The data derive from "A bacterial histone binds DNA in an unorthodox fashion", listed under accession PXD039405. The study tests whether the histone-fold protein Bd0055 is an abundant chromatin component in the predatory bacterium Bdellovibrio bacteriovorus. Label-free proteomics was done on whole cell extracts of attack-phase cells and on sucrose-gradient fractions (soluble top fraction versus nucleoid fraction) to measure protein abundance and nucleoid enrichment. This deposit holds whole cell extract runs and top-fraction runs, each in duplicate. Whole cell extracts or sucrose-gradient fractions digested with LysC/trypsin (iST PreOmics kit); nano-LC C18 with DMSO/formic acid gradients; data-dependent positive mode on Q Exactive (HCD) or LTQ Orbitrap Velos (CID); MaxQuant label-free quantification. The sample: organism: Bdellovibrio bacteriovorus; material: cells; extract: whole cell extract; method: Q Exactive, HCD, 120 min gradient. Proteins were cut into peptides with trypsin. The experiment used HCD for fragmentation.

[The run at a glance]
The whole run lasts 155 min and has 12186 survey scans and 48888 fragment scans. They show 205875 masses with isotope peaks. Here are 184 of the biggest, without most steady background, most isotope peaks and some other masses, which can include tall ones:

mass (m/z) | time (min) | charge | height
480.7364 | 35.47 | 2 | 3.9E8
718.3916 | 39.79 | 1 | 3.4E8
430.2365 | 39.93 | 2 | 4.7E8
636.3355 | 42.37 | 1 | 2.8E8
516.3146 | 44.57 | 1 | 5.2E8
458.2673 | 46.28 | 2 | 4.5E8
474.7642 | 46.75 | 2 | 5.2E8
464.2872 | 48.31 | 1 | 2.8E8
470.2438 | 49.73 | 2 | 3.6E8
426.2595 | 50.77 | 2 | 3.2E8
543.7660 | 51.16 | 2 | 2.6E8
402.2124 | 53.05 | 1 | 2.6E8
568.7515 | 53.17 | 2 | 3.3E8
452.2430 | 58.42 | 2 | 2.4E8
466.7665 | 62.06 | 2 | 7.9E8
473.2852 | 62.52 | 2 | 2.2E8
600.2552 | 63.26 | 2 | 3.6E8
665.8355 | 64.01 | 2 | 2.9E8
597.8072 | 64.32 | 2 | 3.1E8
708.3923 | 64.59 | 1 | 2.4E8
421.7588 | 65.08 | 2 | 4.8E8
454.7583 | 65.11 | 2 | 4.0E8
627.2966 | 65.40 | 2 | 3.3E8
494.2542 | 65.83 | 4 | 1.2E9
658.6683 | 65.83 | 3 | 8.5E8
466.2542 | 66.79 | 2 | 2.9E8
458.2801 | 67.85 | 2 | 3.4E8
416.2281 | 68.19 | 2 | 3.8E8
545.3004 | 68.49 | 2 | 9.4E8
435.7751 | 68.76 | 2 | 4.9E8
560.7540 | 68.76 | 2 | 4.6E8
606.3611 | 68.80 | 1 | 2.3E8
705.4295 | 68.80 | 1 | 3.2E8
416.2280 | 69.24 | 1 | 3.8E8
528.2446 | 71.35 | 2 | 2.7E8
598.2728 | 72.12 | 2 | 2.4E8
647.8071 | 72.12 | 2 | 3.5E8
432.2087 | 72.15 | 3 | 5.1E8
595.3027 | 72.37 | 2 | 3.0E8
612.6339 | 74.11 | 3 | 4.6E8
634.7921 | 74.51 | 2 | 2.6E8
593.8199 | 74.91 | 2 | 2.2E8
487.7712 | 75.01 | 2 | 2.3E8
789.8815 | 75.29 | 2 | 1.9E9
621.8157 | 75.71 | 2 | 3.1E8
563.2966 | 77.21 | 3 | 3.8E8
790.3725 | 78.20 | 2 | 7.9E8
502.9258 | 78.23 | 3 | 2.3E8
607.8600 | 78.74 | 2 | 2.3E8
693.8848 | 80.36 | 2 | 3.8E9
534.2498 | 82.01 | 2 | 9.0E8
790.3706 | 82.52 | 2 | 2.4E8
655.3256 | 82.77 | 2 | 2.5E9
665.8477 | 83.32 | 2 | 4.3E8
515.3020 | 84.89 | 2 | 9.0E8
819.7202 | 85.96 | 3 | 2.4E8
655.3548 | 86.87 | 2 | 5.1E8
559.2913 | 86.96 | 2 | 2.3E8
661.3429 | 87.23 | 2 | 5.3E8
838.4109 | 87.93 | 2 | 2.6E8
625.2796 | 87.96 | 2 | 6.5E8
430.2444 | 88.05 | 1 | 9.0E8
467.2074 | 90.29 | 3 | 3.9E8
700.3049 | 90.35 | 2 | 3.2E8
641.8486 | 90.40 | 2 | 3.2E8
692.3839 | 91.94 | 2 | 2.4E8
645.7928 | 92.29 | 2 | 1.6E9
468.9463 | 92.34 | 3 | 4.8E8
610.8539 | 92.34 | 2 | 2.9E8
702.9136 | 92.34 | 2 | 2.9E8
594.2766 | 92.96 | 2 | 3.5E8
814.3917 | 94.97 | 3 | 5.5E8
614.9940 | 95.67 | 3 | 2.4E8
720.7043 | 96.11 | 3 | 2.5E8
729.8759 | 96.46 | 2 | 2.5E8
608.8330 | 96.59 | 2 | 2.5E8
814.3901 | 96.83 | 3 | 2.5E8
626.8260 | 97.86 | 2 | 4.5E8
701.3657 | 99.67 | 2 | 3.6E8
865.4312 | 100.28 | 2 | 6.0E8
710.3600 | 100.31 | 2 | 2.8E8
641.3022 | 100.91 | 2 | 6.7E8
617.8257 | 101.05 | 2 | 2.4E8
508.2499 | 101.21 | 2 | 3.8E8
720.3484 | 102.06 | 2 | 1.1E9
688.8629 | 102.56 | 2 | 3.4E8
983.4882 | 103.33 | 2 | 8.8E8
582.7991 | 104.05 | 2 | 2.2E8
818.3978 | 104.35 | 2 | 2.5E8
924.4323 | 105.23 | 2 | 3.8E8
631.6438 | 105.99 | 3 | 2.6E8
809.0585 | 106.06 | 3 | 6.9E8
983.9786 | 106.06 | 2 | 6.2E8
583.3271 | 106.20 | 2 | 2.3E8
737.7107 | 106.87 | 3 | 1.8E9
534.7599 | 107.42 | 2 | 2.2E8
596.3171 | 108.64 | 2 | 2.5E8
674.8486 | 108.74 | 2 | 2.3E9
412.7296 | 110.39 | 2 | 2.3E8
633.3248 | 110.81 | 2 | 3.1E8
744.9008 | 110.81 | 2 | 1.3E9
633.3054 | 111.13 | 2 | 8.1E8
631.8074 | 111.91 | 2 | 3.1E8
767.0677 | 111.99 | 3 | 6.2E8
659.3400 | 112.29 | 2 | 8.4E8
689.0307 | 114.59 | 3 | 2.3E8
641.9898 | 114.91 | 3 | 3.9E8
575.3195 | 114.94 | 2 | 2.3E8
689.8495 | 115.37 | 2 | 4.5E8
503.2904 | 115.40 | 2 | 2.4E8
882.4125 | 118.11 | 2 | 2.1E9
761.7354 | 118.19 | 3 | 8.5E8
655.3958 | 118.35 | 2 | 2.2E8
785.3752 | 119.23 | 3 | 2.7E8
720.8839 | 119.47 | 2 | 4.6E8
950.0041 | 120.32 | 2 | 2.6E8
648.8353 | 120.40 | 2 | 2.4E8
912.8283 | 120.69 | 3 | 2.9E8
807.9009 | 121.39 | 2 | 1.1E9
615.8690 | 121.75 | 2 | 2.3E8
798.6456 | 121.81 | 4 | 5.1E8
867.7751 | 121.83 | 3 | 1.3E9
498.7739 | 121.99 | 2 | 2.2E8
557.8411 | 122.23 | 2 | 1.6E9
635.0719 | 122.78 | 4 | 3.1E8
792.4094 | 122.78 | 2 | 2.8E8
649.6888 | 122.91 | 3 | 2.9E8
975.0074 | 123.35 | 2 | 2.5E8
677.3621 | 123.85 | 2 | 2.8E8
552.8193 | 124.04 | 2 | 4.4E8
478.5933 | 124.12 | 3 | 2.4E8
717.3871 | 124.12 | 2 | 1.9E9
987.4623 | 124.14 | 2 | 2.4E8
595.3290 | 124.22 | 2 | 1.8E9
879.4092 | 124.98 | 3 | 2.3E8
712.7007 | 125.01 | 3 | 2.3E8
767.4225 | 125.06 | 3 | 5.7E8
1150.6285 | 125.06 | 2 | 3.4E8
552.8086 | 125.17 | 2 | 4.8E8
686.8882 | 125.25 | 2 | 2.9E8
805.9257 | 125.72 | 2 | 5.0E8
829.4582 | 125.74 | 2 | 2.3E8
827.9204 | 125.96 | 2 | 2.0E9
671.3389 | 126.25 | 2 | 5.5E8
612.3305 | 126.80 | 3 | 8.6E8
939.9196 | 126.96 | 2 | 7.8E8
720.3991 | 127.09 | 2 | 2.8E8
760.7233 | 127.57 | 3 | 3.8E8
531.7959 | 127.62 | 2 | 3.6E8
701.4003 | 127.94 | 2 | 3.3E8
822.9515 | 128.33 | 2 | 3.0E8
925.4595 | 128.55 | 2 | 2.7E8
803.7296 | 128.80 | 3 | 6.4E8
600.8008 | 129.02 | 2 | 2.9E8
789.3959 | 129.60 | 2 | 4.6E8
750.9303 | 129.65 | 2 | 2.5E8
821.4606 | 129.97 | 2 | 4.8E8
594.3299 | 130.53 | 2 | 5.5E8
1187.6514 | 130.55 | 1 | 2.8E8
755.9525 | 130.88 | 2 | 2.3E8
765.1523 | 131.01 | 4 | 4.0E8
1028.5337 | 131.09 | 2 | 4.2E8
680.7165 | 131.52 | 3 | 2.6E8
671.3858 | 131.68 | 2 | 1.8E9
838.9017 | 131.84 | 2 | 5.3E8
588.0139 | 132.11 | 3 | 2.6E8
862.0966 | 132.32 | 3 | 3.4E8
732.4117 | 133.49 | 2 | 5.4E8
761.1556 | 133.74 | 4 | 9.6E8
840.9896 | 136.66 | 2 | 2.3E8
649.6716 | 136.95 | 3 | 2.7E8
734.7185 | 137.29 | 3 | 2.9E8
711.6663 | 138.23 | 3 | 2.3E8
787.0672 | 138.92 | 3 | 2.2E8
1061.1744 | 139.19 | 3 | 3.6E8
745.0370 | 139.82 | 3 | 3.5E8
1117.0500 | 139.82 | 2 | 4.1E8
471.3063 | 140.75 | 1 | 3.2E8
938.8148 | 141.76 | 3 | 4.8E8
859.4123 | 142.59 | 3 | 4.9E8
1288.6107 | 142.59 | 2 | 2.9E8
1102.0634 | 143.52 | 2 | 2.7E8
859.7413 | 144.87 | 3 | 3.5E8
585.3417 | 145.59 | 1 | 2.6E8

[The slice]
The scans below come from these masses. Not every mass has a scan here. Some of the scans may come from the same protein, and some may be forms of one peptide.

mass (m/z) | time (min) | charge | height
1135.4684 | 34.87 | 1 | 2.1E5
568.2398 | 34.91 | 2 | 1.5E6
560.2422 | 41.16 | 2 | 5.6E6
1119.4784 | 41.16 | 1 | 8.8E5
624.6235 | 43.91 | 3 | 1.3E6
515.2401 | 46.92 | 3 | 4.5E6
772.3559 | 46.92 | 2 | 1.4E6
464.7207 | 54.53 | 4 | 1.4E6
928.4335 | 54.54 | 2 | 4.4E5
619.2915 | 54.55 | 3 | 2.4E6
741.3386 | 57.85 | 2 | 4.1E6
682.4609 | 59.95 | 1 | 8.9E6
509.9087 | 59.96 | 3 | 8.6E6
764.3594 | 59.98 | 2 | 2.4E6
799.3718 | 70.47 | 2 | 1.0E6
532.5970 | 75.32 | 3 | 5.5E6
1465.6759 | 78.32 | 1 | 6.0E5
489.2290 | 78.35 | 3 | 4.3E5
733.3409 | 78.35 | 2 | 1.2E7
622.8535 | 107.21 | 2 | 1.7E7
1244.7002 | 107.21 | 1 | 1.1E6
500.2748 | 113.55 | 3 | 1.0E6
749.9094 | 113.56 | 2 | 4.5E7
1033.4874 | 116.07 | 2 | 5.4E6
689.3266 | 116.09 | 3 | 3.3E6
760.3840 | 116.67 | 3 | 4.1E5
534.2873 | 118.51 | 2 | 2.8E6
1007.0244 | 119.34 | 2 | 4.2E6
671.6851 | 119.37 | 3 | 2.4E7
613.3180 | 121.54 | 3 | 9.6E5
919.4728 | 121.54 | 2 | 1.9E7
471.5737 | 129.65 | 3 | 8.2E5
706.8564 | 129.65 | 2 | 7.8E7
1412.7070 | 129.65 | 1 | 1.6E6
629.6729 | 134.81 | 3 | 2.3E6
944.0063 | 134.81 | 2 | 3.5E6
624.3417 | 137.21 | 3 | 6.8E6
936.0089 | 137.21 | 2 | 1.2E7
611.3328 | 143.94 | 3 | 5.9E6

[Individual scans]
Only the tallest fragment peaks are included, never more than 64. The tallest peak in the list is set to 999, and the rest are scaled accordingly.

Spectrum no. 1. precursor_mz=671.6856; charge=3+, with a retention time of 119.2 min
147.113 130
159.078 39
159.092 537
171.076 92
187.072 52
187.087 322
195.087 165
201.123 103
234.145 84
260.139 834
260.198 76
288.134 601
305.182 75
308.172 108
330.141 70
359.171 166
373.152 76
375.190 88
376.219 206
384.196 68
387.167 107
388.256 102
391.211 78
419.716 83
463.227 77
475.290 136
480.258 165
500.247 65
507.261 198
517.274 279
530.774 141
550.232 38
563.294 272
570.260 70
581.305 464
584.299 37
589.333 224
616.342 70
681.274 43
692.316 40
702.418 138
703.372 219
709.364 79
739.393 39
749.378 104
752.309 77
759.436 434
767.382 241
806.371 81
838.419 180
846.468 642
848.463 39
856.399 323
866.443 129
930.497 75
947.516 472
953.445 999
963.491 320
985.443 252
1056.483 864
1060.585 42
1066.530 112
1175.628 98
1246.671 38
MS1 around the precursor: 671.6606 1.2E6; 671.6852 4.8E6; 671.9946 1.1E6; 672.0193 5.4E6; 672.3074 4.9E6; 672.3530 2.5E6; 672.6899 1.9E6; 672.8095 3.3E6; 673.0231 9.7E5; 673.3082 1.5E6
Annotated peaks: 147.113 y1 | 260.198 y2 | 388.256 y4 | 475.290 y5 | 589.333 y6 | 702.418 y7 | 759.436 y8 | 846.468 y9 | 947.516 y10 | 1060.585 y11 | 1175.628 y12 | 1246.671 y13 | 195.087 b2 | 308.172 b3 | 480.258 b5 | 581.305 b6 | 767.382 b7 | 384.196 b7 2+ | 838.419 b8 | 419.716 b8 2+ | 953.445 b9 | 1066.530 b10 | 584.299 b11 2+ | 930.497 y10-NH3 | 391.211 b4-H2O | 563.294 b6-H2O | 749.378 b7-H2O | 375.190 b7-H2O 2+ | 739.393 a7 | 159.078 internal-AD-CO | 187.072 internal-AD | 260.139 internal-TW-CO | 288.134 internal-TW | 330.141 internal-NSGA | 359.171 internal-ATW | 373.152 internal-WAD | 159.092 W immonium
Proposed sequence: HGITATWADLTSGLNSGAIK
Match confidence: near certain
Close rivals: none close
Protein: NADH dehydrogenase I chain G (nuoG, Q6MIR8)
Apparently also in the isolation window: FMLHYNFPPYSVGEVGR, charge 3, m/z 671.66; its peaks: 517.274 y5 | 616.342 y6 | 703.372 y7 | 806.371 b6 | 866.443 y8 | 963.491 y9

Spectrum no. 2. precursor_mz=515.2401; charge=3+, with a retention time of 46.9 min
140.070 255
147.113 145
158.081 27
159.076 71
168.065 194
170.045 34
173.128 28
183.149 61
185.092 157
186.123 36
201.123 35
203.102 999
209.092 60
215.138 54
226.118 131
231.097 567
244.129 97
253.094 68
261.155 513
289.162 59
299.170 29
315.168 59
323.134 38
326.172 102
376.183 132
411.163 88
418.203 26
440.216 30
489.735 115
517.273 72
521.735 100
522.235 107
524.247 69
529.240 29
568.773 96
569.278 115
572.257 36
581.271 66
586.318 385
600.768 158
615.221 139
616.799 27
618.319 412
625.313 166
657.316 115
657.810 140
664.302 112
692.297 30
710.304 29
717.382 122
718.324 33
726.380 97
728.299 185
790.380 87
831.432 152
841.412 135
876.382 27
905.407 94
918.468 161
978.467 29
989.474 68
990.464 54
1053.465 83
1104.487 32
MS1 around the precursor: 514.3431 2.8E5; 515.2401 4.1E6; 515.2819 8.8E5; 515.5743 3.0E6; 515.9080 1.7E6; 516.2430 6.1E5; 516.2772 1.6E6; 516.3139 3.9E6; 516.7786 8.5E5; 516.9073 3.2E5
Annotated peaks: 147.113 y1 | 261.155 y2 | 376.183 y3 | 586.318 y5 | 790.380 y7 | 905.407 y8 | 521.735 y9 2+ | 572.257 y10 2+ | 600.768 y11 2+ | 657.316 y12 2+ | 231.097 b2 | 244.129 y2-NH3 | 726.380 y7-CH4SO | 978.467 y9-CH4SO | 489.735 y9-CH4SO 2+ | 568.773 y11-CH4SO 2+ | 625.313 y12-CH4SO 2+ | 326.172 b3-H2O | 203.102 a2 | 159.076 internal-GT | 253.094 internal-HD | 411.163 internal-GTHD | 440.216 internal-PLDN | 522.235 y9 2+ 13C | 569.278 y11-CH4SO 2+ 13C
Proposed sequence: TEIGTHDGM(ox)PLDNK
Match confidence: near certain
Close rivals: none close
Protein: NADH dehydrogenase I chain G (nuoG, Q6MIR8)

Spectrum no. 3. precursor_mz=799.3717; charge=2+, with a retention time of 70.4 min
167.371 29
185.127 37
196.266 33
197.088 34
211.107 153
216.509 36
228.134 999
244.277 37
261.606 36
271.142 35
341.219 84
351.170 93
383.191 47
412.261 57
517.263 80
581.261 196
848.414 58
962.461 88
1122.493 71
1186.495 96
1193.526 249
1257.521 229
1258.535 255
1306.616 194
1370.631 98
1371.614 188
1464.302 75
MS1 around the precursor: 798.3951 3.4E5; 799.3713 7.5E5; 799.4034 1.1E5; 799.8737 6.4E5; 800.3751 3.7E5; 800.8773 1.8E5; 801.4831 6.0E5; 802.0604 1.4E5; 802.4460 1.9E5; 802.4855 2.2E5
Annotated peaks: 351.170 y3 | 581.261 y5 | 1186.495 y10 | 1257.521 y11 | 1370.631 y12 | 228.134 b2 | 341.219 b3 | 412.261 b4 | 517.263 y5-CH4SO | 848.414 y8-CH4SO | 962.461 y9-CH4SO | 1122.493 y10-CH4SO | 1193.526 y11-CH4SO | 1306.616 y12-CH4SO | 211.107 b2-NH3 | 185.127 internal-IA | 1258.535 y11 13C
Proposed sequence: VQIAC(cam)NTMVTEGM(ox)K
Match confidence: very likely
Close rivals: none close
Protein: NADH dehydrogenase I chain G (nuoG, Q6MIR8)

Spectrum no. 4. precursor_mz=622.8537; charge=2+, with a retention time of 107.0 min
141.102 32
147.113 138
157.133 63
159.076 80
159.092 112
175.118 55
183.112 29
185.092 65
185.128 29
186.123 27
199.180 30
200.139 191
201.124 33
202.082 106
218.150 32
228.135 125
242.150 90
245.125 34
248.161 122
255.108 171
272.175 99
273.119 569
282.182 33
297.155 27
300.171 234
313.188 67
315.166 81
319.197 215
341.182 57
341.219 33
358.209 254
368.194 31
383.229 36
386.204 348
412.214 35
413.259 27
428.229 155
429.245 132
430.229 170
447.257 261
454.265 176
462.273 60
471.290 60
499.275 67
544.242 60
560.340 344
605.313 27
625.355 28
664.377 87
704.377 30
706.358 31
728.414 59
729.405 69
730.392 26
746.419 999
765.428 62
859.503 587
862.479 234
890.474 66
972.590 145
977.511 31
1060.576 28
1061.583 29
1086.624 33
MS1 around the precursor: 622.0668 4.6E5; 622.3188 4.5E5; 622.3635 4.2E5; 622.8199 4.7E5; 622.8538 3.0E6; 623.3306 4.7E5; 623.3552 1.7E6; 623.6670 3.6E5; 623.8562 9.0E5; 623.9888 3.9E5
Annotated peaks: 147.113 y1 | 248.161 y2 | 319.197 y3 | 447.257 y4 | 560.340 y5 | 746.419 y6 | 859.503 y7 | 972.590 y8 | 1086.624 y9 | 159.076 b2 | 273.119 b3 | 386.204 b4 | 429.245 y4-H2O | 430.229 y4-NH3 | 728.414 y6-H2O | 255.108 b3-H2O | 368.194 b4-H2O | 245.125 a3 | 358.209 a4 | 200.139 internal-NL-CO | 202.082 internal-SN | 228.135 internal-NL | 242.150 internal-LQ | 272.175 internal-IW-CO | 297.155 internal-SNL-H2O | 300.171 internal-IW | 313.188 internal-LQA | 315.166 internal-SNL | 341.219 internal-NLI | 428.229 internal-WLQ | 159.092 W immonium
Proposed sequence: ASNLIWLQATK
Match confidence: near certain
Close rivals: none close
Protein: NADH dehydrogenase I chain G (nuoG, Q6MIR8)

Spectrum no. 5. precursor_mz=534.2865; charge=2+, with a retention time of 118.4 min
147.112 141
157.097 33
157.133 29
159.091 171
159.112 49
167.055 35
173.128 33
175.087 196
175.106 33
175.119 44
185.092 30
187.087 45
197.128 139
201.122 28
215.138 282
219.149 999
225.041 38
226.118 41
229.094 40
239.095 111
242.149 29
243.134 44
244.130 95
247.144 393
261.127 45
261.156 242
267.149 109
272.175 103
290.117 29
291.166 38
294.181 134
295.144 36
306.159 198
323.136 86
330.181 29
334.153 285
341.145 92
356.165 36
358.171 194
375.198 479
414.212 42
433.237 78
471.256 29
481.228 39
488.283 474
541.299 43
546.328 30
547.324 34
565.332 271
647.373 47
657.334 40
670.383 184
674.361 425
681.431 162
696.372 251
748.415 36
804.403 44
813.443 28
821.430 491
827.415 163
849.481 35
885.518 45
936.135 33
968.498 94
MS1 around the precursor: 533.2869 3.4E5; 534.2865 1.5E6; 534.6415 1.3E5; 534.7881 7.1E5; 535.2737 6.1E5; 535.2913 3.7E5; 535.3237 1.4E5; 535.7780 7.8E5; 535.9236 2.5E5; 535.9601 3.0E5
Annotated peaks: 147.112 y1 | 261.156 y2 | 375.198 y3 | 488.283 y4 | 674.361 y5 | 821.430 y6 | 968.498 y7 | 247.144 b2 | 244.130 y2-NH3 | 358.171 y3-NH3 | 471.256 y4-NH3 | 657.334 y5-NH3 | 804.403 y6-NH3 | 219.149 a2 | 229.094 internal-NN | 267.149 internal-FF-CO | 295.144 internal-FF | 306.159 internal-FW-CO | 334.153 internal-FW | 414.212 internal-WIN | 159.091 W immonium
Proposed sequence: VFFWINNK
Match confidence: near certain
Close rivals: none close
Protein: NADH dehydrogenase I chain G (nuoG, Q6MIR8)

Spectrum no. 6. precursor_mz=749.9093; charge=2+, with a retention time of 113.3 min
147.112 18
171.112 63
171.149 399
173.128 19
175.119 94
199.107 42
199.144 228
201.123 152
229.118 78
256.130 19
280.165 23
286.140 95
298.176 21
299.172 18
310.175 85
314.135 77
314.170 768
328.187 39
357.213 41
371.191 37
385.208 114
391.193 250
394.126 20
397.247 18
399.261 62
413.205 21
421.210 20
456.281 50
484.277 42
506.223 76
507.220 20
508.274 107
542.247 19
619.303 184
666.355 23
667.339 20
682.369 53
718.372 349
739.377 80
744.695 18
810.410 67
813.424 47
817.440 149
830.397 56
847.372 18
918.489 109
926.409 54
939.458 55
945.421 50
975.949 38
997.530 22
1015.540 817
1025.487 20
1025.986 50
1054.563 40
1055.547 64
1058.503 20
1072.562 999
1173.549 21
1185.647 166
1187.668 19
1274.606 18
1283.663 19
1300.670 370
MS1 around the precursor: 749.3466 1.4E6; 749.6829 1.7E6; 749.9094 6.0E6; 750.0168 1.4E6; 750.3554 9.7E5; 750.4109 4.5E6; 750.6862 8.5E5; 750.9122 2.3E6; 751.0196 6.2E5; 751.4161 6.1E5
Annotated peaks: 175.119 y1 | 391.193 y3 | 506.223 y4 | 619.303 y5 | 718.372 y6 | 817.440 y7 | 918.489 y8 | 1015.540 y9 | 508.274 y9 2+ | 1072.562 y10 | 1185.647 y11 | 1300.670 y12 | 199.144 b2 | 314.170 b3 | 484.277 b5 | 682.369 b7 | 997.530 y9-H2O | 171.149 a2 | 456.281 a5 | 171.112 internal-LG | 173.128 internal-TV-CO | 199.107 internal-PT | 201.123 internal-TV | 229.118 internal-DL | 256.130 internal-GPT | 280.165 internal-PTV-H2O | 286.140 internal-DLG | 298.176 internal-PTV | 328.187 internal-VDL | 385.208 internal-VDLG | 397.247 internal-PTVV
Proposed sequence: VVDLGPTVVLDSER
Match confidence: near certain
Close rivals: none close
Protein: NADH dehydrogenase I chain G (nuoG, Q6MIR8)

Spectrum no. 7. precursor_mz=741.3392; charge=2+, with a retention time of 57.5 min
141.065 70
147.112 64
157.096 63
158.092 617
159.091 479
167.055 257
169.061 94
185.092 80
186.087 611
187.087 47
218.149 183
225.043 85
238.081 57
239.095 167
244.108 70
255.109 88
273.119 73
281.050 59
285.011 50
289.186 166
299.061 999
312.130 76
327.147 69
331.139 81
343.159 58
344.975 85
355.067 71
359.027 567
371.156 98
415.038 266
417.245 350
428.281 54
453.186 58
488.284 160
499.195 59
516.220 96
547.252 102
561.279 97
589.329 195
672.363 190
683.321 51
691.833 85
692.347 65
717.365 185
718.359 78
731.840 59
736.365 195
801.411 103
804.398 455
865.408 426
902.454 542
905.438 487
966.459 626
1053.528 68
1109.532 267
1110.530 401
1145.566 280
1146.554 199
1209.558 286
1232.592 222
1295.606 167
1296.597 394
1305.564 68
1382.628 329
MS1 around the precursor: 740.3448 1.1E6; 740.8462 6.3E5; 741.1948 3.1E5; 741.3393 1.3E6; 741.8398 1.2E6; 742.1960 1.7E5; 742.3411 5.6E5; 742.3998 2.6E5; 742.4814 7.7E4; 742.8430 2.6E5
Annotated peaks: 147.112 y1 | 218.149 y2 | 289.186 y3 | 417.245 y5 | 488.284 y6 | 589.329 y7 | 736.365 y8 | 865.408 y9 | 966.459 y10 | 1209.558 y12 | 1296.597 y13 | 186.087 b2 | 273.119 b3 | 516.220 b5 | 672.363 y8-CH4SO | 718.359 y8-H2O | 801.411 y9-CH4SO | 902.454 y10-CH4SO | 1232.592 y13-CH4SO | 169.061 b2-NH3 | 255.109 b3-H2O | 312.130 b4-H2O | 499.195 b5-NH3 | 158.092 a2 | 244.108 internal-GW | 331.139 internal-SGW | 159.091 W immonium
Proposed sequence: NASGWTEM(ox)TAGAAAK
Match confidence: near certain
Close rivals: none close
Protein: NADH dehydrogenase I chain G (nuoG, Q6MIR8)

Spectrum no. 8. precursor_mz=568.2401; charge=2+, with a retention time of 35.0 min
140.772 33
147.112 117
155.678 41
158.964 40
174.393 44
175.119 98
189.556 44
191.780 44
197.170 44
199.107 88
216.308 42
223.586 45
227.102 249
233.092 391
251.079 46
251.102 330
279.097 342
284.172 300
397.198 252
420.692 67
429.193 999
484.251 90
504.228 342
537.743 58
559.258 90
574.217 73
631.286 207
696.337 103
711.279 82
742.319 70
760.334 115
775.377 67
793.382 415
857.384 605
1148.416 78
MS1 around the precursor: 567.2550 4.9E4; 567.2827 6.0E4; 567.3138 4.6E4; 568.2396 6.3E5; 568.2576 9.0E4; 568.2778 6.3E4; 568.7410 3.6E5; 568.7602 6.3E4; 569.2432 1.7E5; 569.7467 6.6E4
Annotated peaks: 147.112 y1 | 284.172 y2 | 484.251 y4 | 631.286 y5 | 760.334 y6 | 857.384 y7 | 429.193 y7 2+ | 279.097 b2 | 742.319 y6-H2O | 793.382 y7-CH4SO | 397.198 y7-CH4SO 2+ | 251.102 a2 | 199.107 internal-PE-CO | 227.102 internal-PE | 574.217 internal-PEM(ox)AE | 711.279 internal-PEM(ox)AEH
Proposed sequence: YDPEM(ox)AEHK
Match confidence: near certain
Close rivals: none close
Protein: NADH dehydrogenase I chain G (nuoG, Q6MIR8)

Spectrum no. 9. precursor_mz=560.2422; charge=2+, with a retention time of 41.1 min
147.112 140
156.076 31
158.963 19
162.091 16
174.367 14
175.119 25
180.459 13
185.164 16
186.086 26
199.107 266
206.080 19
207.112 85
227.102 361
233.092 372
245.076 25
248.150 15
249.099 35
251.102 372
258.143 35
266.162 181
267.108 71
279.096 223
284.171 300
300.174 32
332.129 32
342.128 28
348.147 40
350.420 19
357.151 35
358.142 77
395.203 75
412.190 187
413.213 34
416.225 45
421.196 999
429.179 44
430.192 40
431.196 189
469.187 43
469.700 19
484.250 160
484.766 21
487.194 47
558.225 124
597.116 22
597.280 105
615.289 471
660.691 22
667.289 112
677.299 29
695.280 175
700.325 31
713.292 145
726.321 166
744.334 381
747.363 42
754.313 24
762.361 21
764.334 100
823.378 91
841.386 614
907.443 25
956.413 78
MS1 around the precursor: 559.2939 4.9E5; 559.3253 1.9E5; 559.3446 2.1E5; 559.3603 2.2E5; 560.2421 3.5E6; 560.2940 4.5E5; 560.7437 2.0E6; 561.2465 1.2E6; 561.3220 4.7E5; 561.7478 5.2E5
Compared with scan 8, this peptide measures about 16.00 Da lighter. Shared peaks include that scan's b2, y1, y2 and y4. Shifted by that mass, divided by the ion's charge: scan 8's y5 to 615.289, y6 to 744.334, y7 to 841.386, y7 2+ to 421.196.
Annotated peaks: 147.112 y1 | 284.171 y2 | 413.213 y3 | 484.250 y4 | 615.289 y5 | 744.334 y6 | 841.386 y7 | 421.196 y7 2+ | 956.413 y8 | 279.096 b2 | 487.194 b8 2+ | 266.162 y2-H2O | 395.203 y3-H2O | 597.280 y5-H2O | 726.321 y6-H2O | 823.378 y7-H2O | 412.190 y7-H2O 2+ | 469.700 y8-H2O 2+ | 358.142 b3-H2O | 251.102 a2 | 199.107 internal-PE-CO | 227.102 internal-PE | 249.099 internal-EH-H2O | 267.108 internal-EH | 332.129 internal-EMA | 342.128 internal-DPE | 429.179 internal-PEMA | 469.187 internal-MAEH | 558.225 internal-PEMAE | 695.280 internal-PEMAEH
Proposed sequence: YDPEMAEHK
Match confidence: near certain
Close rivals: none close
Protein: NADH dehydrogenase I chain G (nuoG, Q6MIR8)

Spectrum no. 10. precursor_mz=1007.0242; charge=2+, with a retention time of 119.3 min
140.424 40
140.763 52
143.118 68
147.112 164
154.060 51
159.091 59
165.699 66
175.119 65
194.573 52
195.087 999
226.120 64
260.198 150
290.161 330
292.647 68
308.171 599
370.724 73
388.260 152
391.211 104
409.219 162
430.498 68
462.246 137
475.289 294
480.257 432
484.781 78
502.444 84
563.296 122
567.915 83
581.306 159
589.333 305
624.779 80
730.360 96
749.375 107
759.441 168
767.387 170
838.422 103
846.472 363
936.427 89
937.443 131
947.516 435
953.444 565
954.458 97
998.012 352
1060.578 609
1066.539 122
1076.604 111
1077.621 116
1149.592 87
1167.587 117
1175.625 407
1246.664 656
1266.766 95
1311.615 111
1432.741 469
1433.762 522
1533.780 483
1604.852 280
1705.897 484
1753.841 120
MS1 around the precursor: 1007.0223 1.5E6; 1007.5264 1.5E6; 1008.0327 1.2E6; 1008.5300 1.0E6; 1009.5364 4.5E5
The same neutral mass as scan 1, at another charge and at about the same time. The peaks in common include scan 1's y4, y5, y6, y8, y9, y10, y12 and y13.
Annotated peaks: 147.112 y1 | 260.198 y2 | 388.260 y4 | 475.289 y5 | 589.333 y6 | 759.441 y8 | 846.472 y9 | 947.516 y10 | 1175.625 y12 | 1246.664 y13 | 1432.741 y14 | 1533.780 y15 | 1604.852 y16 | 1705.897 y17 | 195.087 b2 | 308.171 b3 | 409.219 b4 | 480.257 b5 | 581.306 b6 | 767.387 b7 | 838.422 b8 | 953.444 b9 | 1066.539 b10 | 1167.587 b11 | 1311.615 b13 | 1753.841 b18 | 290.161 b3-H2O | 391.211 b4-H2O | 462.246 b5-H2O | 563.296 b6-H2O | 749.375 b7-H2O | 998.012 p-H2O 2+ | 159.091 W immonium
Proposed sequence: HGITATWADLTSGLNSGAIK
Match confidence: near certain
Close rivals: none close
Protein: NADH dehydrogenase I chain G (nuoG, Q6MIR8)

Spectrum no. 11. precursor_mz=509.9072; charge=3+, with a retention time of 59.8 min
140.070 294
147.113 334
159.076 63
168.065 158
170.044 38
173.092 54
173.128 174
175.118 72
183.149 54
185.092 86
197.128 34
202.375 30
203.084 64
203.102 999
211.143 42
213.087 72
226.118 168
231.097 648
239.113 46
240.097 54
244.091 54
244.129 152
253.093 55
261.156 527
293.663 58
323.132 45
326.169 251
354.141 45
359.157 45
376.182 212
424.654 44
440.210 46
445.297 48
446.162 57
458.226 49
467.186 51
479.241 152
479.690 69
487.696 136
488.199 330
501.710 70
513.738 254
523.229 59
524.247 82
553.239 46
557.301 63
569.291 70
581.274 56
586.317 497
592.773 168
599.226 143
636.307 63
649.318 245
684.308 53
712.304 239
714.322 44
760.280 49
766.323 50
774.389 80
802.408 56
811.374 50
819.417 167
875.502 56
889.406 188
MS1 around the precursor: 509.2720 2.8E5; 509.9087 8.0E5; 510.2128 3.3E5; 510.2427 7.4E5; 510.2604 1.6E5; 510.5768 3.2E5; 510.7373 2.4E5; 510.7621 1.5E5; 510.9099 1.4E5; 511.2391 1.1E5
Against scan 2, the neutral mass is about 16.00 Da lighter. The peaks in common include that scan's b2, y1, y2, y3 and y5. Shifted by that mass, divided by the ion's charge: that scan's y7 to 774.389, y8 to 889.406, y9 2+ to 513.738, y11 2+ to 592.773, y12 2+ to 649.318.
Annotated peaks: 147.113 y1 | 261.156 y2 | 376.182 y3 | 586.317 y5 | 293.663 y5 2+ | 774.389 y7 | 889.406 y8 | 513.738 y9 2+ | 592.773 y11 2+ | 649.318 y12 2+ | 231.097 b2 | 244.129 y2-NH3 | 359.157 y3-NH3 | 569.291 y5-NH3 | 213.087 b2-H2O | 326.169 b3-H2O | 203.102 a2 | 159.076 internal-GT | 183.149 internal-PL-CO | 211.143 internal-PL | 239.113 internal-TH | 253.093 internal-HD | 354.141 internal-THD | 440.210 internal-PLDN
Proposed sequence: TEIGTHDGMPLDNK
Match confidence: near certain
Close rivals: none close
Protein: NADH dehydrogenase I chain G (nuoG, Q6MIR8)

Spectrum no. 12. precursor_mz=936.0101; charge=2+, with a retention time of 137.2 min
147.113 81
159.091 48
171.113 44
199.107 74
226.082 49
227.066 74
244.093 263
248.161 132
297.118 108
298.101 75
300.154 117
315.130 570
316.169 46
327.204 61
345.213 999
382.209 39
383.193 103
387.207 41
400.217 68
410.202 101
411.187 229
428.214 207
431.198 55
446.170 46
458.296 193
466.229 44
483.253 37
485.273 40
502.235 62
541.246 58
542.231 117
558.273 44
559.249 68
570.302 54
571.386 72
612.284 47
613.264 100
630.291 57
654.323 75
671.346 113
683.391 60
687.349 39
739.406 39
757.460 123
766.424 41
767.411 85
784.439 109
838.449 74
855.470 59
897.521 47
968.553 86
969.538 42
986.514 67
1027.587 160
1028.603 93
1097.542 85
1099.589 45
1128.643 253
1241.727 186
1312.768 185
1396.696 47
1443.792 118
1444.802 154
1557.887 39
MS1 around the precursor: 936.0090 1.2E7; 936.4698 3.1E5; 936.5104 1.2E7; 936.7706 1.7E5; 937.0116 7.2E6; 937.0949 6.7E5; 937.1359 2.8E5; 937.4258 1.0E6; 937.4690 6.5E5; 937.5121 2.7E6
Annotated peaks: 147.113 y1 | 248.161 y2 | 345.213 y3 | 458.296 y4 | 571.386 y5 | 757.460 y6 | 1027.587 y9 | 1128.643 y10 | 1241.727 y11 | 1312.768 y12 | 1443.792 y13 | 244.093 b2 | 315.130 b3 | 428.214 b4 | 559.249 b5 | 630.291 b6 | 327.204 y3-H2O | 226.082 b2-H2O | 227.066 b2-NH3 | 297.118 b3-H2O | 298.101 b3-NH3 | 410.202 b4-H2O | 411.187 b4-NH3 | 541.246 b5-H2O | 542.231 b5-NH3 | 612.284 b6-H2O | 613.264 b6-NH3 | 1396.696 b13-NH3 | 400.217 a4 | 171.113 internal-PT-CO | 199.107 internal-PT | 300.154 internal-DAL | 316.169 internal-ALM | 387.207 internal-ALMA | 431.198 internal-DALM | 159.091 W immonium | 1444.802 y13 13C
Proposed sequence: QDALMALTGNVWLIPTK
Match confidence: near certain
Close rivals: none close
Protein: NADH dehydrogenase I chain G (nuoG, Q6MIR8)

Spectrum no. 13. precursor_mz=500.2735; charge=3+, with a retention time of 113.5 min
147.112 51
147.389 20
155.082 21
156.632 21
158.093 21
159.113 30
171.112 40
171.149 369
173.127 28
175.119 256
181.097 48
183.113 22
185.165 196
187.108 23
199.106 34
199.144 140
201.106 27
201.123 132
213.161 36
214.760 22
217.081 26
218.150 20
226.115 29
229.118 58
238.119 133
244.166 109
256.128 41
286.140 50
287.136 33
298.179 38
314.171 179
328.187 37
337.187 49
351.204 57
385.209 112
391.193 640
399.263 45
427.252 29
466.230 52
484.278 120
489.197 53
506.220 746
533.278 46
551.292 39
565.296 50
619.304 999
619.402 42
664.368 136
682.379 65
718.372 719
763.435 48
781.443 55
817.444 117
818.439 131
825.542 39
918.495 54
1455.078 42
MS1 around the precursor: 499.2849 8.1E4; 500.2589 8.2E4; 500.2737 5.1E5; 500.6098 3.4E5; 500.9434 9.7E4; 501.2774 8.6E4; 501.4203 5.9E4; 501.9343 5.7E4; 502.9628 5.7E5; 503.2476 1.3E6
The same neutral mass as scan 6, at another charge and at about the same time. Recurring here: scan 6's b7, y1, y3, y4, y5, y6, y7 and y8.
Annotated peaks: 175.119 y1 | 391.193 y3 | 506.220 y4 | 619.304 y5 | 718.372 y6 | 817.444 y7 | 918.495 y8 | 199.144 b2 | 314.171 b3 | 427.252 b4 | 484.278 b5 | 682.379 b7 | 781.443 b8 | 158.093 y1-NH3 | 287.136 y2-NH3 | 489.197 y4-NH3 | 664.368 b7-H2O | 763.435 b8-H2O | 171.149 a2 | 155.082 internal-GP | 171.112 internal-LG | 173.127 internal-TV-CO | 181.097 internal-PT-H2O | 183.113 internal-TV-H2O | 185.165 internal-VL-CO | 199.106 internal-PT | 201.123 internal-TV | 213.161 internal-VL | 217.081 internal-SE | 229.118 internal-DL | 238.119 internal-GPT-H2O | 256.128 internal-GPT | 286.140 internal-DLG | 328.187 internal-VDL | 385.209 internal-VDLG
Proposed sequence: VVDLGPTVVLDSER
Match confidence: near certain
Close rivals: none close
Protein: NADH dehydrogenase I chain G (nuoG, Q6MIR8)

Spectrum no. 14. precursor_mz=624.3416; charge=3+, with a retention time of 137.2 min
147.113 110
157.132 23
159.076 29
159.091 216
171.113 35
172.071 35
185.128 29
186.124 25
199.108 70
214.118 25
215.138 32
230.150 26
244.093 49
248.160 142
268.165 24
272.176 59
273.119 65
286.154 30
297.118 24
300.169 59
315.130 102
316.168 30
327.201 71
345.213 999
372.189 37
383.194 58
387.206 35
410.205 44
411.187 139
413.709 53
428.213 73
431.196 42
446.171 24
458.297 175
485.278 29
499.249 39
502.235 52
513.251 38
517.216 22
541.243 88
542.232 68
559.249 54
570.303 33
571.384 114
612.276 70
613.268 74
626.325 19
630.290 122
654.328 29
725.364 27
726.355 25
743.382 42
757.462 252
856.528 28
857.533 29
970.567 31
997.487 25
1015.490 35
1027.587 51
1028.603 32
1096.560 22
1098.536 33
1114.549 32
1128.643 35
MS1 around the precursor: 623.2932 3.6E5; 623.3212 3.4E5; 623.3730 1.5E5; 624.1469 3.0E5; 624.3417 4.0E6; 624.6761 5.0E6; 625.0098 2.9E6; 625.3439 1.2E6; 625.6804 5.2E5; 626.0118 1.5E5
Same neutral mass as scan 12, in a different charge state and at about the same time. Recurring here: scan 12's y1, y2, y3, y4, y5, y6, y9 and y10.
Annotated peaks: 147.113 y1 | 248.160 y2 | 345.213 y3 | 458.297 y4 | 571.384 y5 | 757.462 y6 | 856.528 y7 | 970.567 y8 | 1027.587 y9 | 1128.643 y10 | 244.093 b2 | 315.130 b3 | 428.213 b4 | 559.249 b5 | 630.290 b6 | 743.382 b7 | 1015.490 b10 | 1114.549 b11 | 230.150 y2-H2O | 327.201 y3-H2O | 297.118 b3-H2O | 410.205 b4-H2O | 411.187 b4-NH3 | 541.243 b5-H2O | 542.232 b5-NH3 | 612.276 b6-H2O | 613.268 b6-NH3 | 725.364 b7-H2O | 726.355 b7-NH3 | 997.487 b10-H2O | 1096.560 b11-H2O | 157.132 internal-AL-CO | 159.076 internal-TG | 171.113 internal-PT-CO | 172.071 internal-GN | 185.128 internal-AL | 186.124 internal-NV-CO | 199.108 internal-PT | 214.118 internal-NV | 215.138 internal-LT | 272.176 internal-WL-CO | 273.119 internal-TGN | 286.154 internal-VW | 300.169 internal-WL | 316.168 internal-ALM | 372.189 internal-TGNV | 387.206 internal-ALMA | 431.196 internal-DALM | 159.091 W immonium | 857.533 y7 13C
Proposed sequence: QDALMALTGNVWLIPTK
Match confidence: near certain
Close rivals: none close
Protein: NADH dehydrogenase I chain G (nuoG, Q6MIR8)

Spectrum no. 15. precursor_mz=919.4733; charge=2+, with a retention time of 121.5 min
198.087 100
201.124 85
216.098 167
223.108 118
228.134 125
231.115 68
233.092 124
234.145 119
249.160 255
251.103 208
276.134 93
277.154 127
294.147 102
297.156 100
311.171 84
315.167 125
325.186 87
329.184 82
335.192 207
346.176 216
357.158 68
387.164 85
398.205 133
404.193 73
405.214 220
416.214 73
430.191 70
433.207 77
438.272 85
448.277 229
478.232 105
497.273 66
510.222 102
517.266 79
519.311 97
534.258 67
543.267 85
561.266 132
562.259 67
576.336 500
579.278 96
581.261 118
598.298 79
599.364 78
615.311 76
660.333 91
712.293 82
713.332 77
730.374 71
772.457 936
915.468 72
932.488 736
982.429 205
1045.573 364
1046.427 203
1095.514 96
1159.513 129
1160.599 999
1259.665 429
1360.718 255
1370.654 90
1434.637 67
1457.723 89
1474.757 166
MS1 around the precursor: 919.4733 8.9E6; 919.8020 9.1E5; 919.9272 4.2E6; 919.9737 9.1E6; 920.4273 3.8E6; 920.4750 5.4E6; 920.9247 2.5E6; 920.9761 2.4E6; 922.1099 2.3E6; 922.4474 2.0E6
Annotated peaks: 234.145 y2 | 335.192 y3 | 448.277 y4 | 519.311 y5 | 576.336 y6 | 772.457 y8 | 932.488 y9 | 1045.573 y10 | 1160.599 y11 | 1259.665 y12 | 1360.718 y13 | 1474.757 y14 | 251.103 b2 | 478.232 b4 | 579.278 b5 | 915.468 y9-NH3 | 1457.723 y14-NH3 | 233.092 b2-H2O | 346.176 b3-H2O | 561.266 b5-H2O | 660.333 b6-H2O | 223.108 a2 | 198.087 internal-NT-H2O | 201.124 internal-SL | 216.098 internal-NT | 228.134 internal-LN | 297.156 internal-SLN-H2O | 311.171 internal-LNT-H2O | 315.167 internal-SLN | 325.186 internal-PVGA | 329.184 internal-LNT | 357.158 internal-C(cam)PV | 416.214 internal-SLNT | 430.191 internal-NTVD | 438.272 internal-PVGAL
Proposed sequence: YSLNTVDIC(cam)PVGALTSK
Match confidence: near certain
Close rivals: none close
Protein: NADH dehydrogenase I chain G (nuoG, Q6MIR8)
Apparently also in the isolation window: YIQFQIGNYMATDM(ox)K, charge 2, m/z 919.93; its peaks: 277.154 b2 | 294.147 y2 | 405.214 b3 | 510.222 y4 | 581.261 y5 | 1046.427 y9 | 1159.513 y10 | 1434.637 y12

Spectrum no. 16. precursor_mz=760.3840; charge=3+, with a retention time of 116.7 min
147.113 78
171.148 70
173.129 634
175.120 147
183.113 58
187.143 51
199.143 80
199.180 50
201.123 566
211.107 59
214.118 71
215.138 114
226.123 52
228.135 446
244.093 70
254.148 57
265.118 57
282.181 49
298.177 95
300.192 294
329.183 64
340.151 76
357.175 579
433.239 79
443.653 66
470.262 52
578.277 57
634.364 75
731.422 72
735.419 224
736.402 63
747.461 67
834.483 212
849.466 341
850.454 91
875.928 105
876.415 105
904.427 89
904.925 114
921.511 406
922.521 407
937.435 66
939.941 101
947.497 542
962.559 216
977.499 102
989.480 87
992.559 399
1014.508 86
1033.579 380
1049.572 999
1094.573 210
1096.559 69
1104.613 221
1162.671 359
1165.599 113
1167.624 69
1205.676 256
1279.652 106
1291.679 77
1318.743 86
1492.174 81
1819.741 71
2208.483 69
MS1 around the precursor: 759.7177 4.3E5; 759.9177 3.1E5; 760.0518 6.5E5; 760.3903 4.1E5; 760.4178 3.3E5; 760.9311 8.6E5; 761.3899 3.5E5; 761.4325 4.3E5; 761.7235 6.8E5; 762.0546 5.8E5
Annotated peaks: 147.113 y1 | 735.419 y6 | 850.454 y7 | 947.497 y8 | 1094.573 y9 | 1165.599 y10 | 1279.652 y11 | 875.928 y15 2+ | 904.427 y16 2+ | 939.941 y17 2+ | 989.480 y18 2+ | 201.123 b2 | 300.192 b3 | 183.113 b2-H2O | 282.181 b3-H2O | 173.129 a2 | 228.135 internal-VAG | 904.925 y16 2+ 13C
Proposed sequence: TVVVAGPENMNAFPDFADRVK isolated at M+2
Match confidence: near certain
Close rivals: none close
Protein: NADH dehydrogenase I chain G (nuoG, Q6MIR8)

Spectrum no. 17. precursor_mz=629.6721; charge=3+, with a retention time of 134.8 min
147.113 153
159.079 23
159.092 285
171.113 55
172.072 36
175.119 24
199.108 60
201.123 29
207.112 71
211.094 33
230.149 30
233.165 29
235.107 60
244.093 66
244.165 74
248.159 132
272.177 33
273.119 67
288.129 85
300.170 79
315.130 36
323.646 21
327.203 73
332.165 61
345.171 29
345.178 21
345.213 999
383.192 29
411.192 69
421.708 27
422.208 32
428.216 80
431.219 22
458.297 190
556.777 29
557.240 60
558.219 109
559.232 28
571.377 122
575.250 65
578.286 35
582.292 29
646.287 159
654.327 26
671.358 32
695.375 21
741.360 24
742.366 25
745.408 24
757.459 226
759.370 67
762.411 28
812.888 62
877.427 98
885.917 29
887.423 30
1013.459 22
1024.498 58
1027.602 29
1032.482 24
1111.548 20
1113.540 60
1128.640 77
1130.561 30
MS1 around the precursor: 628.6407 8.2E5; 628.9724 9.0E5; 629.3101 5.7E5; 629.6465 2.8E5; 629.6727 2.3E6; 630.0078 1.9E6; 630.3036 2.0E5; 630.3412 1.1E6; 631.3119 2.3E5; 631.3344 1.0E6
Against scan 12, the neutral mass is about 15.99 Da heavier. Shared peaks include that scan's y1, y2, y3, y4, y5, y6, y9 and y10. Shifted by that mass: scan 12's b5 to 575.250, b6 to 646.287.
Annotated peaks: 147.113 y1 | 248.159 y2 | 345.213 y3 | 458.297 y4 | 571.377 y5 | 757.459 y6 | 1027.602 y9 | 1128.640 y10 | 244.093 b2 | 315.130 b3 | 428.216 b4 | 575.250 b5 | 646.287 b6 | 759.370 b7 | 1130.561 b11 | 230.149 y2-H2O | 327.203 y3-H2O | 411.192 b4-NH3 | 557.240 b5-H2O | 558.219 b5-NH3 | 695.375 b7-CH4SO | 741.360 b7-H2O | 171.113 internal-PT-CO | 172.072 internal-GN | 199.108 internal-PT | 272.177 internal-WL-CO | 273.119 internal-TGN | 300.170 internal-WL | 332.165 internal-ALM(ox) | 159.092 W immonium
Proposed sequence: QDALM(ox)ALTGNVWLIPTK
Match confidence: near certain
Close rivals: none close
Protein: NADH dehydrogenase I chain G (nuoG, Q6MIR8)

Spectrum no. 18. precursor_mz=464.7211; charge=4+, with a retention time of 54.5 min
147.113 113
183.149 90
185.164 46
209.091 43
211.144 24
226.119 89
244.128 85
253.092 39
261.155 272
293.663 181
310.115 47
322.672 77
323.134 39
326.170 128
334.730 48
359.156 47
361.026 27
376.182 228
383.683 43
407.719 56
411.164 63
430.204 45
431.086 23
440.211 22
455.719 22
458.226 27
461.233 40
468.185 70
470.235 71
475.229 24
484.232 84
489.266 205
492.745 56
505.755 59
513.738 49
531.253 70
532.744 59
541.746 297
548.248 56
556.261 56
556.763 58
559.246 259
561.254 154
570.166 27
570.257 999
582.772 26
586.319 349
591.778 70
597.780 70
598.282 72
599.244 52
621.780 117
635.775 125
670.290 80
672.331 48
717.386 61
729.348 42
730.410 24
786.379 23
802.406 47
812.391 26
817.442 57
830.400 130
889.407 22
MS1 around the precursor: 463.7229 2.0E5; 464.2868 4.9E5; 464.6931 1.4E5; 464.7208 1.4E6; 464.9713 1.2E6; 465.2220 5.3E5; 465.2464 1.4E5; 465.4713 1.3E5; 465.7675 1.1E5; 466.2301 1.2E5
Against scan 11, the neutral mass is about 328.16 Da heavier. Recurring here: that scan's y1, y2, y3, y5, y5 2+, y8 and y9 2+. Moved by the same mass: scan 11's b2 to 559.246 (b5 here).
Annotated peaks: 147.113 y1 | 261.155 y2 | 376.182 y3 | 489.266 y4 | 586.319 y5 | 293.663 y5 2+ | 889.407 y8 | 513.738 y9 2+ | 430.204 b4 | 559.246 b5 | 672.331 b6 | 729.348 b7 | 830.400 b8 | 484.232 b9 2+ | 541.746 b10 2+ | 570.257 b11 2+ | 635.775 b12 2+ | 244.128 y2-NH3 | 359.156 y3-NH3 | 812.391 b8-H2O | 475.229 b9-H2O 2+ | 532.744 b10-H2O 2+ | 561.254 b11-H2O 2+ | 531.253 a5 | 802.406 a8 | 183.149 internal-PL-CO | 211.144 internal-PL | 253.092 internal-HD | 310.115 internal-HDG | 326.170 internal-PLD | 411.164 internal-GTHD | 440.211 internal-PLDN
Proposed sequence: GDRTEIGTHDGMPLDNK
Match confidence: near certain
Close rivals: none close
Protein: NADH dehydrogenase I chain G (nuoG, Q6MIR8)

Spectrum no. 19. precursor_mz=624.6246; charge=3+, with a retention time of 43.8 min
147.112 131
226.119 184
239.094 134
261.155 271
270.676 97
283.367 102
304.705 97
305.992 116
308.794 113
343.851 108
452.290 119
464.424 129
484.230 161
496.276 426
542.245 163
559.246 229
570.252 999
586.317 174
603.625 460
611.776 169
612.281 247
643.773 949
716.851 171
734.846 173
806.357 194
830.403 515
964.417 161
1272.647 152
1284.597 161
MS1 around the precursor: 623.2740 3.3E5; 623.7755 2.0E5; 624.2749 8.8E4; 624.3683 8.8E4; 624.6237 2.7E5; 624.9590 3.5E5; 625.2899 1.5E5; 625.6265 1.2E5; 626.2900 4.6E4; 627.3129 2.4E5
Relative to scan 18, this peptide measures about 16.00 Da heavier. The peaks in common include scan 18's b5, b8, b9 2+, b11 2+, y1, y2 and y5. Moved by the same mass, divided by the ion's charge: scan 18's b12 2+ to 643.773.
Annotated peaks: 147.112 y1 | 261.155 y2 | 586.317 y5 | 559.246 b5 | 830.403 b8 | 484.230 b9 2+ | 570.252 b11 2+ | 643.773 b12 2+ | 806.357 b15 2+
Proposed sequence: GDRTEIGTHDGM(ox)PLDNK
Match confidence: very likely
Close rivals: none close
Protein: NADH dehydrogenase I chain G (nuoG, Q6MIR8)

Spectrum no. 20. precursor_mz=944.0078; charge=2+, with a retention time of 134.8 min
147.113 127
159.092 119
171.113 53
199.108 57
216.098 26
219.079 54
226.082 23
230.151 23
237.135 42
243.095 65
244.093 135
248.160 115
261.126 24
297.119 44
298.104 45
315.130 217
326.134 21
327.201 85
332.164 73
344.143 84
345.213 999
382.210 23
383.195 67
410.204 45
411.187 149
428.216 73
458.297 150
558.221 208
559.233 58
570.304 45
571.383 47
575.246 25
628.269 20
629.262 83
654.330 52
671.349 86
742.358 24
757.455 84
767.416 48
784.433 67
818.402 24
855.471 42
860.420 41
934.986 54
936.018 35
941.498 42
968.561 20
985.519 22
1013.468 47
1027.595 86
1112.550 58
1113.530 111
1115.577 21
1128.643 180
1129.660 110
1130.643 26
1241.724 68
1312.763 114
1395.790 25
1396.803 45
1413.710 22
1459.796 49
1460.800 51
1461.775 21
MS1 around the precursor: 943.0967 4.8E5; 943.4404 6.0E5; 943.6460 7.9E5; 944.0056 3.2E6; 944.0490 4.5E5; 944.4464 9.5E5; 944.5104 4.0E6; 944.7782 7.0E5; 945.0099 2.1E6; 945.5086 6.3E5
The same neutral mass as scan 17, at another charge and at about the same time. Shared peaks include scan 17's y1, y2, y3, y4, y5, y6, y9 and y10.
Annotated peaks: 147.113 y1 | 248.160 y2 | 345.213 y3 | 458.297 y4 | 571.383 y5 | 757.455 y6 | 1027.595 y9 | 1128.643 y10 | 1241.724 y11 | 1312.763 y12 | 1459.796 y13 | 244.093 b2 | 315.130 b3 | 428.216 b4 | 575.246 b5 | 860.420 b8 | 230.151 y2-H2O | 327.201 y3-H2O | 226.082 b2-H2O | 297.119 b3-H2O | 298.104 b3-NH3 | 410.204 b4-H2O | 411.187 b4-NH3 | 558.221 b5-NH3 | 629.262 b6-NH3 | 1013.468 b10-H2O | 1112.550 b11-H2O | 1113.530 b11-NH3 | 216.098 a2 | 171.113 internal-PT-CO | 199.108 internal-PT | 219.079 internal-M(ox)A | 261.126 internal-LM(ox) | 332.164 internal-ALM(ox) | 159.092 W immonium | 1460.800 y13 13C
Proposed sequence: QDALM(ox)ALTGNVWLIPTK
Match confidence: near certain
Close rivals: none close
Protein: NADH dehydrogenase I chain G (nuoG, Q6MIR8)

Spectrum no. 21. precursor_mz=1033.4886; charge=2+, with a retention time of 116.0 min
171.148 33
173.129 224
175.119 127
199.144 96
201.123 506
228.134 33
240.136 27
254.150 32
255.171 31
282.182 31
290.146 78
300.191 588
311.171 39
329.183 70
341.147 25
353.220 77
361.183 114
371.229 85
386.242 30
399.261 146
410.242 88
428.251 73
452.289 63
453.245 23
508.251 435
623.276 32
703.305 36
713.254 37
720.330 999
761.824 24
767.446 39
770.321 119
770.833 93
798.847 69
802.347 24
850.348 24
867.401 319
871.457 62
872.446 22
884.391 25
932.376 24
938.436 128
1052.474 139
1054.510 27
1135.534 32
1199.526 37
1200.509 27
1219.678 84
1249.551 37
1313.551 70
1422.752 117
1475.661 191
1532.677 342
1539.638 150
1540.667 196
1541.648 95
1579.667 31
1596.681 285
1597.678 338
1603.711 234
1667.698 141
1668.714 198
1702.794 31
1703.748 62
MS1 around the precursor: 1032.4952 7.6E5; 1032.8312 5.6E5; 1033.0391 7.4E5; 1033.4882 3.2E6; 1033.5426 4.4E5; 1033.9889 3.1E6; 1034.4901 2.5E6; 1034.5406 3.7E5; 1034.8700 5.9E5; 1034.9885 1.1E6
Annotated peaks: 175.119 y1 | 290.146 y2 | 361.183 y3 | 508.251 y4 | 623.276 y5 | 720.330 y6 | 867.401 y7 | 938.436 y8 | 1052.474 y9 | 1199.526 y10 | 1313.551 y11 | 1539.638 y13 | 770.321 y13 2+ | 1596.681 y14 | 798.847 y14 2+ | 1667.698 y15 | 201.123 b2 | 300.191 b3 | 399.261 b4 | 703.305 y6-NH3 | 1249.551 y11-CH4SO | 1475.661 y13-CH4SO | 761.824 y13-NH3 2+ | 1532.677 y14-CH4SO | 1579.667 y14-NH3 | 1603.711 y15-CH4SO | 282.182 b3-H2O | 452.289 b5-H2O | 173.129 a2 | 171.148 internal-VV-CO | 199.144 internal-VV | 228.134 internal-VAG | 341.147 internal-PEN | 1597.678 y14 13C | 1668.714 y15 13C
Proposed sequence: TVVVAGPENM(ox)NAFPDFADR
Match confidence: near certain
Close rivals: none close
Protein: NADH dehydrogenase I chain G (nuoG, Q6MIR8)

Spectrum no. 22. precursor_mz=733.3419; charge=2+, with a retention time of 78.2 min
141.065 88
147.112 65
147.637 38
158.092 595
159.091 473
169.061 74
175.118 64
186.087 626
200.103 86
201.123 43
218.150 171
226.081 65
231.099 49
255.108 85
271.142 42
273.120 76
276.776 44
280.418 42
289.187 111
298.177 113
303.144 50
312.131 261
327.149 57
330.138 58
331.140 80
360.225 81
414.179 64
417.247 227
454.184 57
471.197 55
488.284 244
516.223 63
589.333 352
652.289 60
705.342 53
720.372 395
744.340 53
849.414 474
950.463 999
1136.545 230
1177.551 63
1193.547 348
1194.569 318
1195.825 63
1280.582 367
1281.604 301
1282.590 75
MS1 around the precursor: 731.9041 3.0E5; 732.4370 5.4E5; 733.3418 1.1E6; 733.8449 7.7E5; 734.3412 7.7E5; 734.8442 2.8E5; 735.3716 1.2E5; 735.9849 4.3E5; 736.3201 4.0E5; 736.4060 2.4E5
Compared with scan 7, the neutral mass is about 15.99 Da lighter. Recurring here: scan 7's b3, b5, y1, y2, y3, y5, y6 and y7. Shifted by that mass: scan 7's y8 to 720.372, y9 to 849.414, y10 to 950.463, y13 to 1280.582.
Annotated peaks: 147.112 y1 | 218.150 y2 | 289.187 y3 | 360.225 y4 | 417.247 y5 | 488.284 y6 | 589.333 y7 | 720.372 y8 | 849.414 y9 | 950.463 y10 | 1136.545 y11 | 1280.582 y13 | 186.087 b2 | 273.120 b3 | 330.138 b4 | 516.223 b5 | 201.123 y2-NH3 | 169.061 b2-NH3 | 255.108 b3-H2O | 312.131 b4-H2O | 158.092 a2 | 200.103 internal-AGA | 231.099 internal-TE | 271.142 internal-AGAA | 331.140 internal-SGW | 159.091 W immonium
Proposed sequence: NASGWTEMTAGAAAK
Match confidence: near certain
Close rivals: none close
Protein: NADH dehydrogenase I chain G (nuoG, Q6MIR8)

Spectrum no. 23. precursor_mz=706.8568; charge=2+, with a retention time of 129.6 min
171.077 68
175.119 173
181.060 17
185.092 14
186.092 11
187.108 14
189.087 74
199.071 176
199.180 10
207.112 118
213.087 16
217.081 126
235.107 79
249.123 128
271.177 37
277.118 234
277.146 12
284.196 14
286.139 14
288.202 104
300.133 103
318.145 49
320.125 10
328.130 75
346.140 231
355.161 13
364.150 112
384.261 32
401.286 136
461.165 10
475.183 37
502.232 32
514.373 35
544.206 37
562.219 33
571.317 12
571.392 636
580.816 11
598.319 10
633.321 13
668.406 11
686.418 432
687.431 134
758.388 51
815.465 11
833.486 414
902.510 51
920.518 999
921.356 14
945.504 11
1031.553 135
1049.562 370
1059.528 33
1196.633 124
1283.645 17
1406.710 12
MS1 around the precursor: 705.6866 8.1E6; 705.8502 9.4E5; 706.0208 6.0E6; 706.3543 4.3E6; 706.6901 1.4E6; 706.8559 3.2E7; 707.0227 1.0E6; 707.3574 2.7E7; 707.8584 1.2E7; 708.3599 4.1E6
Annotated peaks: 175.119 y1 | 288.202 y2 | 401.286 y3 | 514.373 y4 | 571.392 y5 | 686.418 y6 | 833.486 y7 | 920.518 y8 | 1049.562 y9 | 1196.633 y10 | 217.081 b2 | 364.150 b3 | 271.177 y2-NH3 | 384.261 y3-NH3 | 668.406 y6-H2O | 902.510 y8-H2O | 1031.553 y9-H2O | 199.071 b2-H2O | 346.140 b3-H2O | 475.183 b4-H2O | 562.219 b5-H2O | 189.087 a2 | 207.112 internal-SF-CO | 235.107 internal-SF | 249.123 internal-FE-CO | 277.118 internal-FE | 284.196 internal-GLL | 286.139 internal-DGL | 320.125 internal-FDG
Proposed sequence: ESFESFDGLLLR
Match confidence: near certain
Close rivals: none close
Protein: NADH dehydrogenase I chain G (nuoG, Q6MIR8)

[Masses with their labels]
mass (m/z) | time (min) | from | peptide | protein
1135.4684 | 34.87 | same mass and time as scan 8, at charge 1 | YDPEM(ox)AEHK | nuoG
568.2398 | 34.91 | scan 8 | YDPEM(ox)AEHK | nuoG
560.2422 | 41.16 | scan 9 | YDPEMAEHK | nuoG
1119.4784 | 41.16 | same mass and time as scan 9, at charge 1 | YDPEMAEHK | nuoG
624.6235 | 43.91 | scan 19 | GDRTEIGTHDGM(ox)PLDNK | nuoG
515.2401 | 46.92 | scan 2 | TEIGTHDGM(ox)PLDNK | nuoG
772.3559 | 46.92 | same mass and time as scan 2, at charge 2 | TEIGTHDGM(ox)PLDNK | nuoG
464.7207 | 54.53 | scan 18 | GDRTEIGTHDGMPLDNK | nuoG
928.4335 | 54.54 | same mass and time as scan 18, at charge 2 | GDRTEIGTHDGMPLDNK | nuoG
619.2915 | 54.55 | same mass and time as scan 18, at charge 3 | GDRTEIGTHDGMPLDNK | nuoG
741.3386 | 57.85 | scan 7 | NASGWTEM(ox)TAGAAAK | nuoG
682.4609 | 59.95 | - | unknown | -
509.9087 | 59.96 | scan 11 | TEIGTHDGMPLDNK | nuoG
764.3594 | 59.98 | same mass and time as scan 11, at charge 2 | TEIGTHDGMPLDNK | nuoG
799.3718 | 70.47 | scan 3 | VQIAC(cam)NTMVTEGM(ox)K | nuoG
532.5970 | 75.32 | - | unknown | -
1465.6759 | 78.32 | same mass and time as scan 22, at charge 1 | NASGWTEMTAGAAAK | nuoG
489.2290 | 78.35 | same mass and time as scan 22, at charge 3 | NASGWTEMTAGAAAK | nuoG
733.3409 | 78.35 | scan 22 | NASGWTEMTAGAAAK | nuoG
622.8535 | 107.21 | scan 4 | ASNLIWLQATK | nuoG
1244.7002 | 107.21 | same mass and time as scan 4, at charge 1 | ASNLIWLQATK | nuoG
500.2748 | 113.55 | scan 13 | VVDLGPTVVLDSER | nuoG
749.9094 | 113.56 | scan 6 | VVDLGPTVVLDSER | nuoG
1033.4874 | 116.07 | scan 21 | TVVVAGPENM(ox)NAFPDFADR | nuoG
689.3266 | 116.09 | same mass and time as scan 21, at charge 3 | TVVVAGPENM(ox)NAFPDFADR | nuoG
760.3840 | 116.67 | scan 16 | TVVVAGPENMNAFPDFADRVK isolated at M+2 | nuoG
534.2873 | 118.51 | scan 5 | VFFWINNK | nuoG
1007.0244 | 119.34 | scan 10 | HGITATWADLTSGLNSGAIK | nuoG
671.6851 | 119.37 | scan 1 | HGITATWADLTSGLNSGAIK | nuoG
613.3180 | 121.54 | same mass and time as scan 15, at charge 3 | YSLNTVDIC(cam)PVGALTSK | nuoG
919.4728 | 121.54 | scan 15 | YSLNTVDIC(cam)PVGALTSK | nuoG
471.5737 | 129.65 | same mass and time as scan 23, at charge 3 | ESFESFDGLLLR | nuoG
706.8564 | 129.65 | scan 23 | ESFESFDGLLLR | nuoG
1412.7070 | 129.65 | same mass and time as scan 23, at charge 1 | ESFESFDGLLLR | nuoG
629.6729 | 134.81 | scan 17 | QDALM(ox)ALTGNVWLIPTK | nuoG
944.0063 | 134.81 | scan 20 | QDALM(ox)ALTGNVWLIPTK | nuoG
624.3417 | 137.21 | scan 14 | QDALMALTGNVWLIPTK | nuoG
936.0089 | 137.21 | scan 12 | QDALMALTGNVWLIPTK | nuoG
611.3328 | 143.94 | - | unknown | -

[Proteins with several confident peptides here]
- Scans 1, 2, 3, 4, 5, 6, 7, 8, 9, 10, 11, 12, 13, 14, 15, 16, 17, 18, 19, 20, 21, 22 and 23: 14 peptides of NADH dehydrogenase I chain G (nuoG, Q6MIR8). These scans cover residues 36-49, 97-105, 111-124, 150-183, 259-273, 316-335, 352-392 and 397-424 of its 504 residues.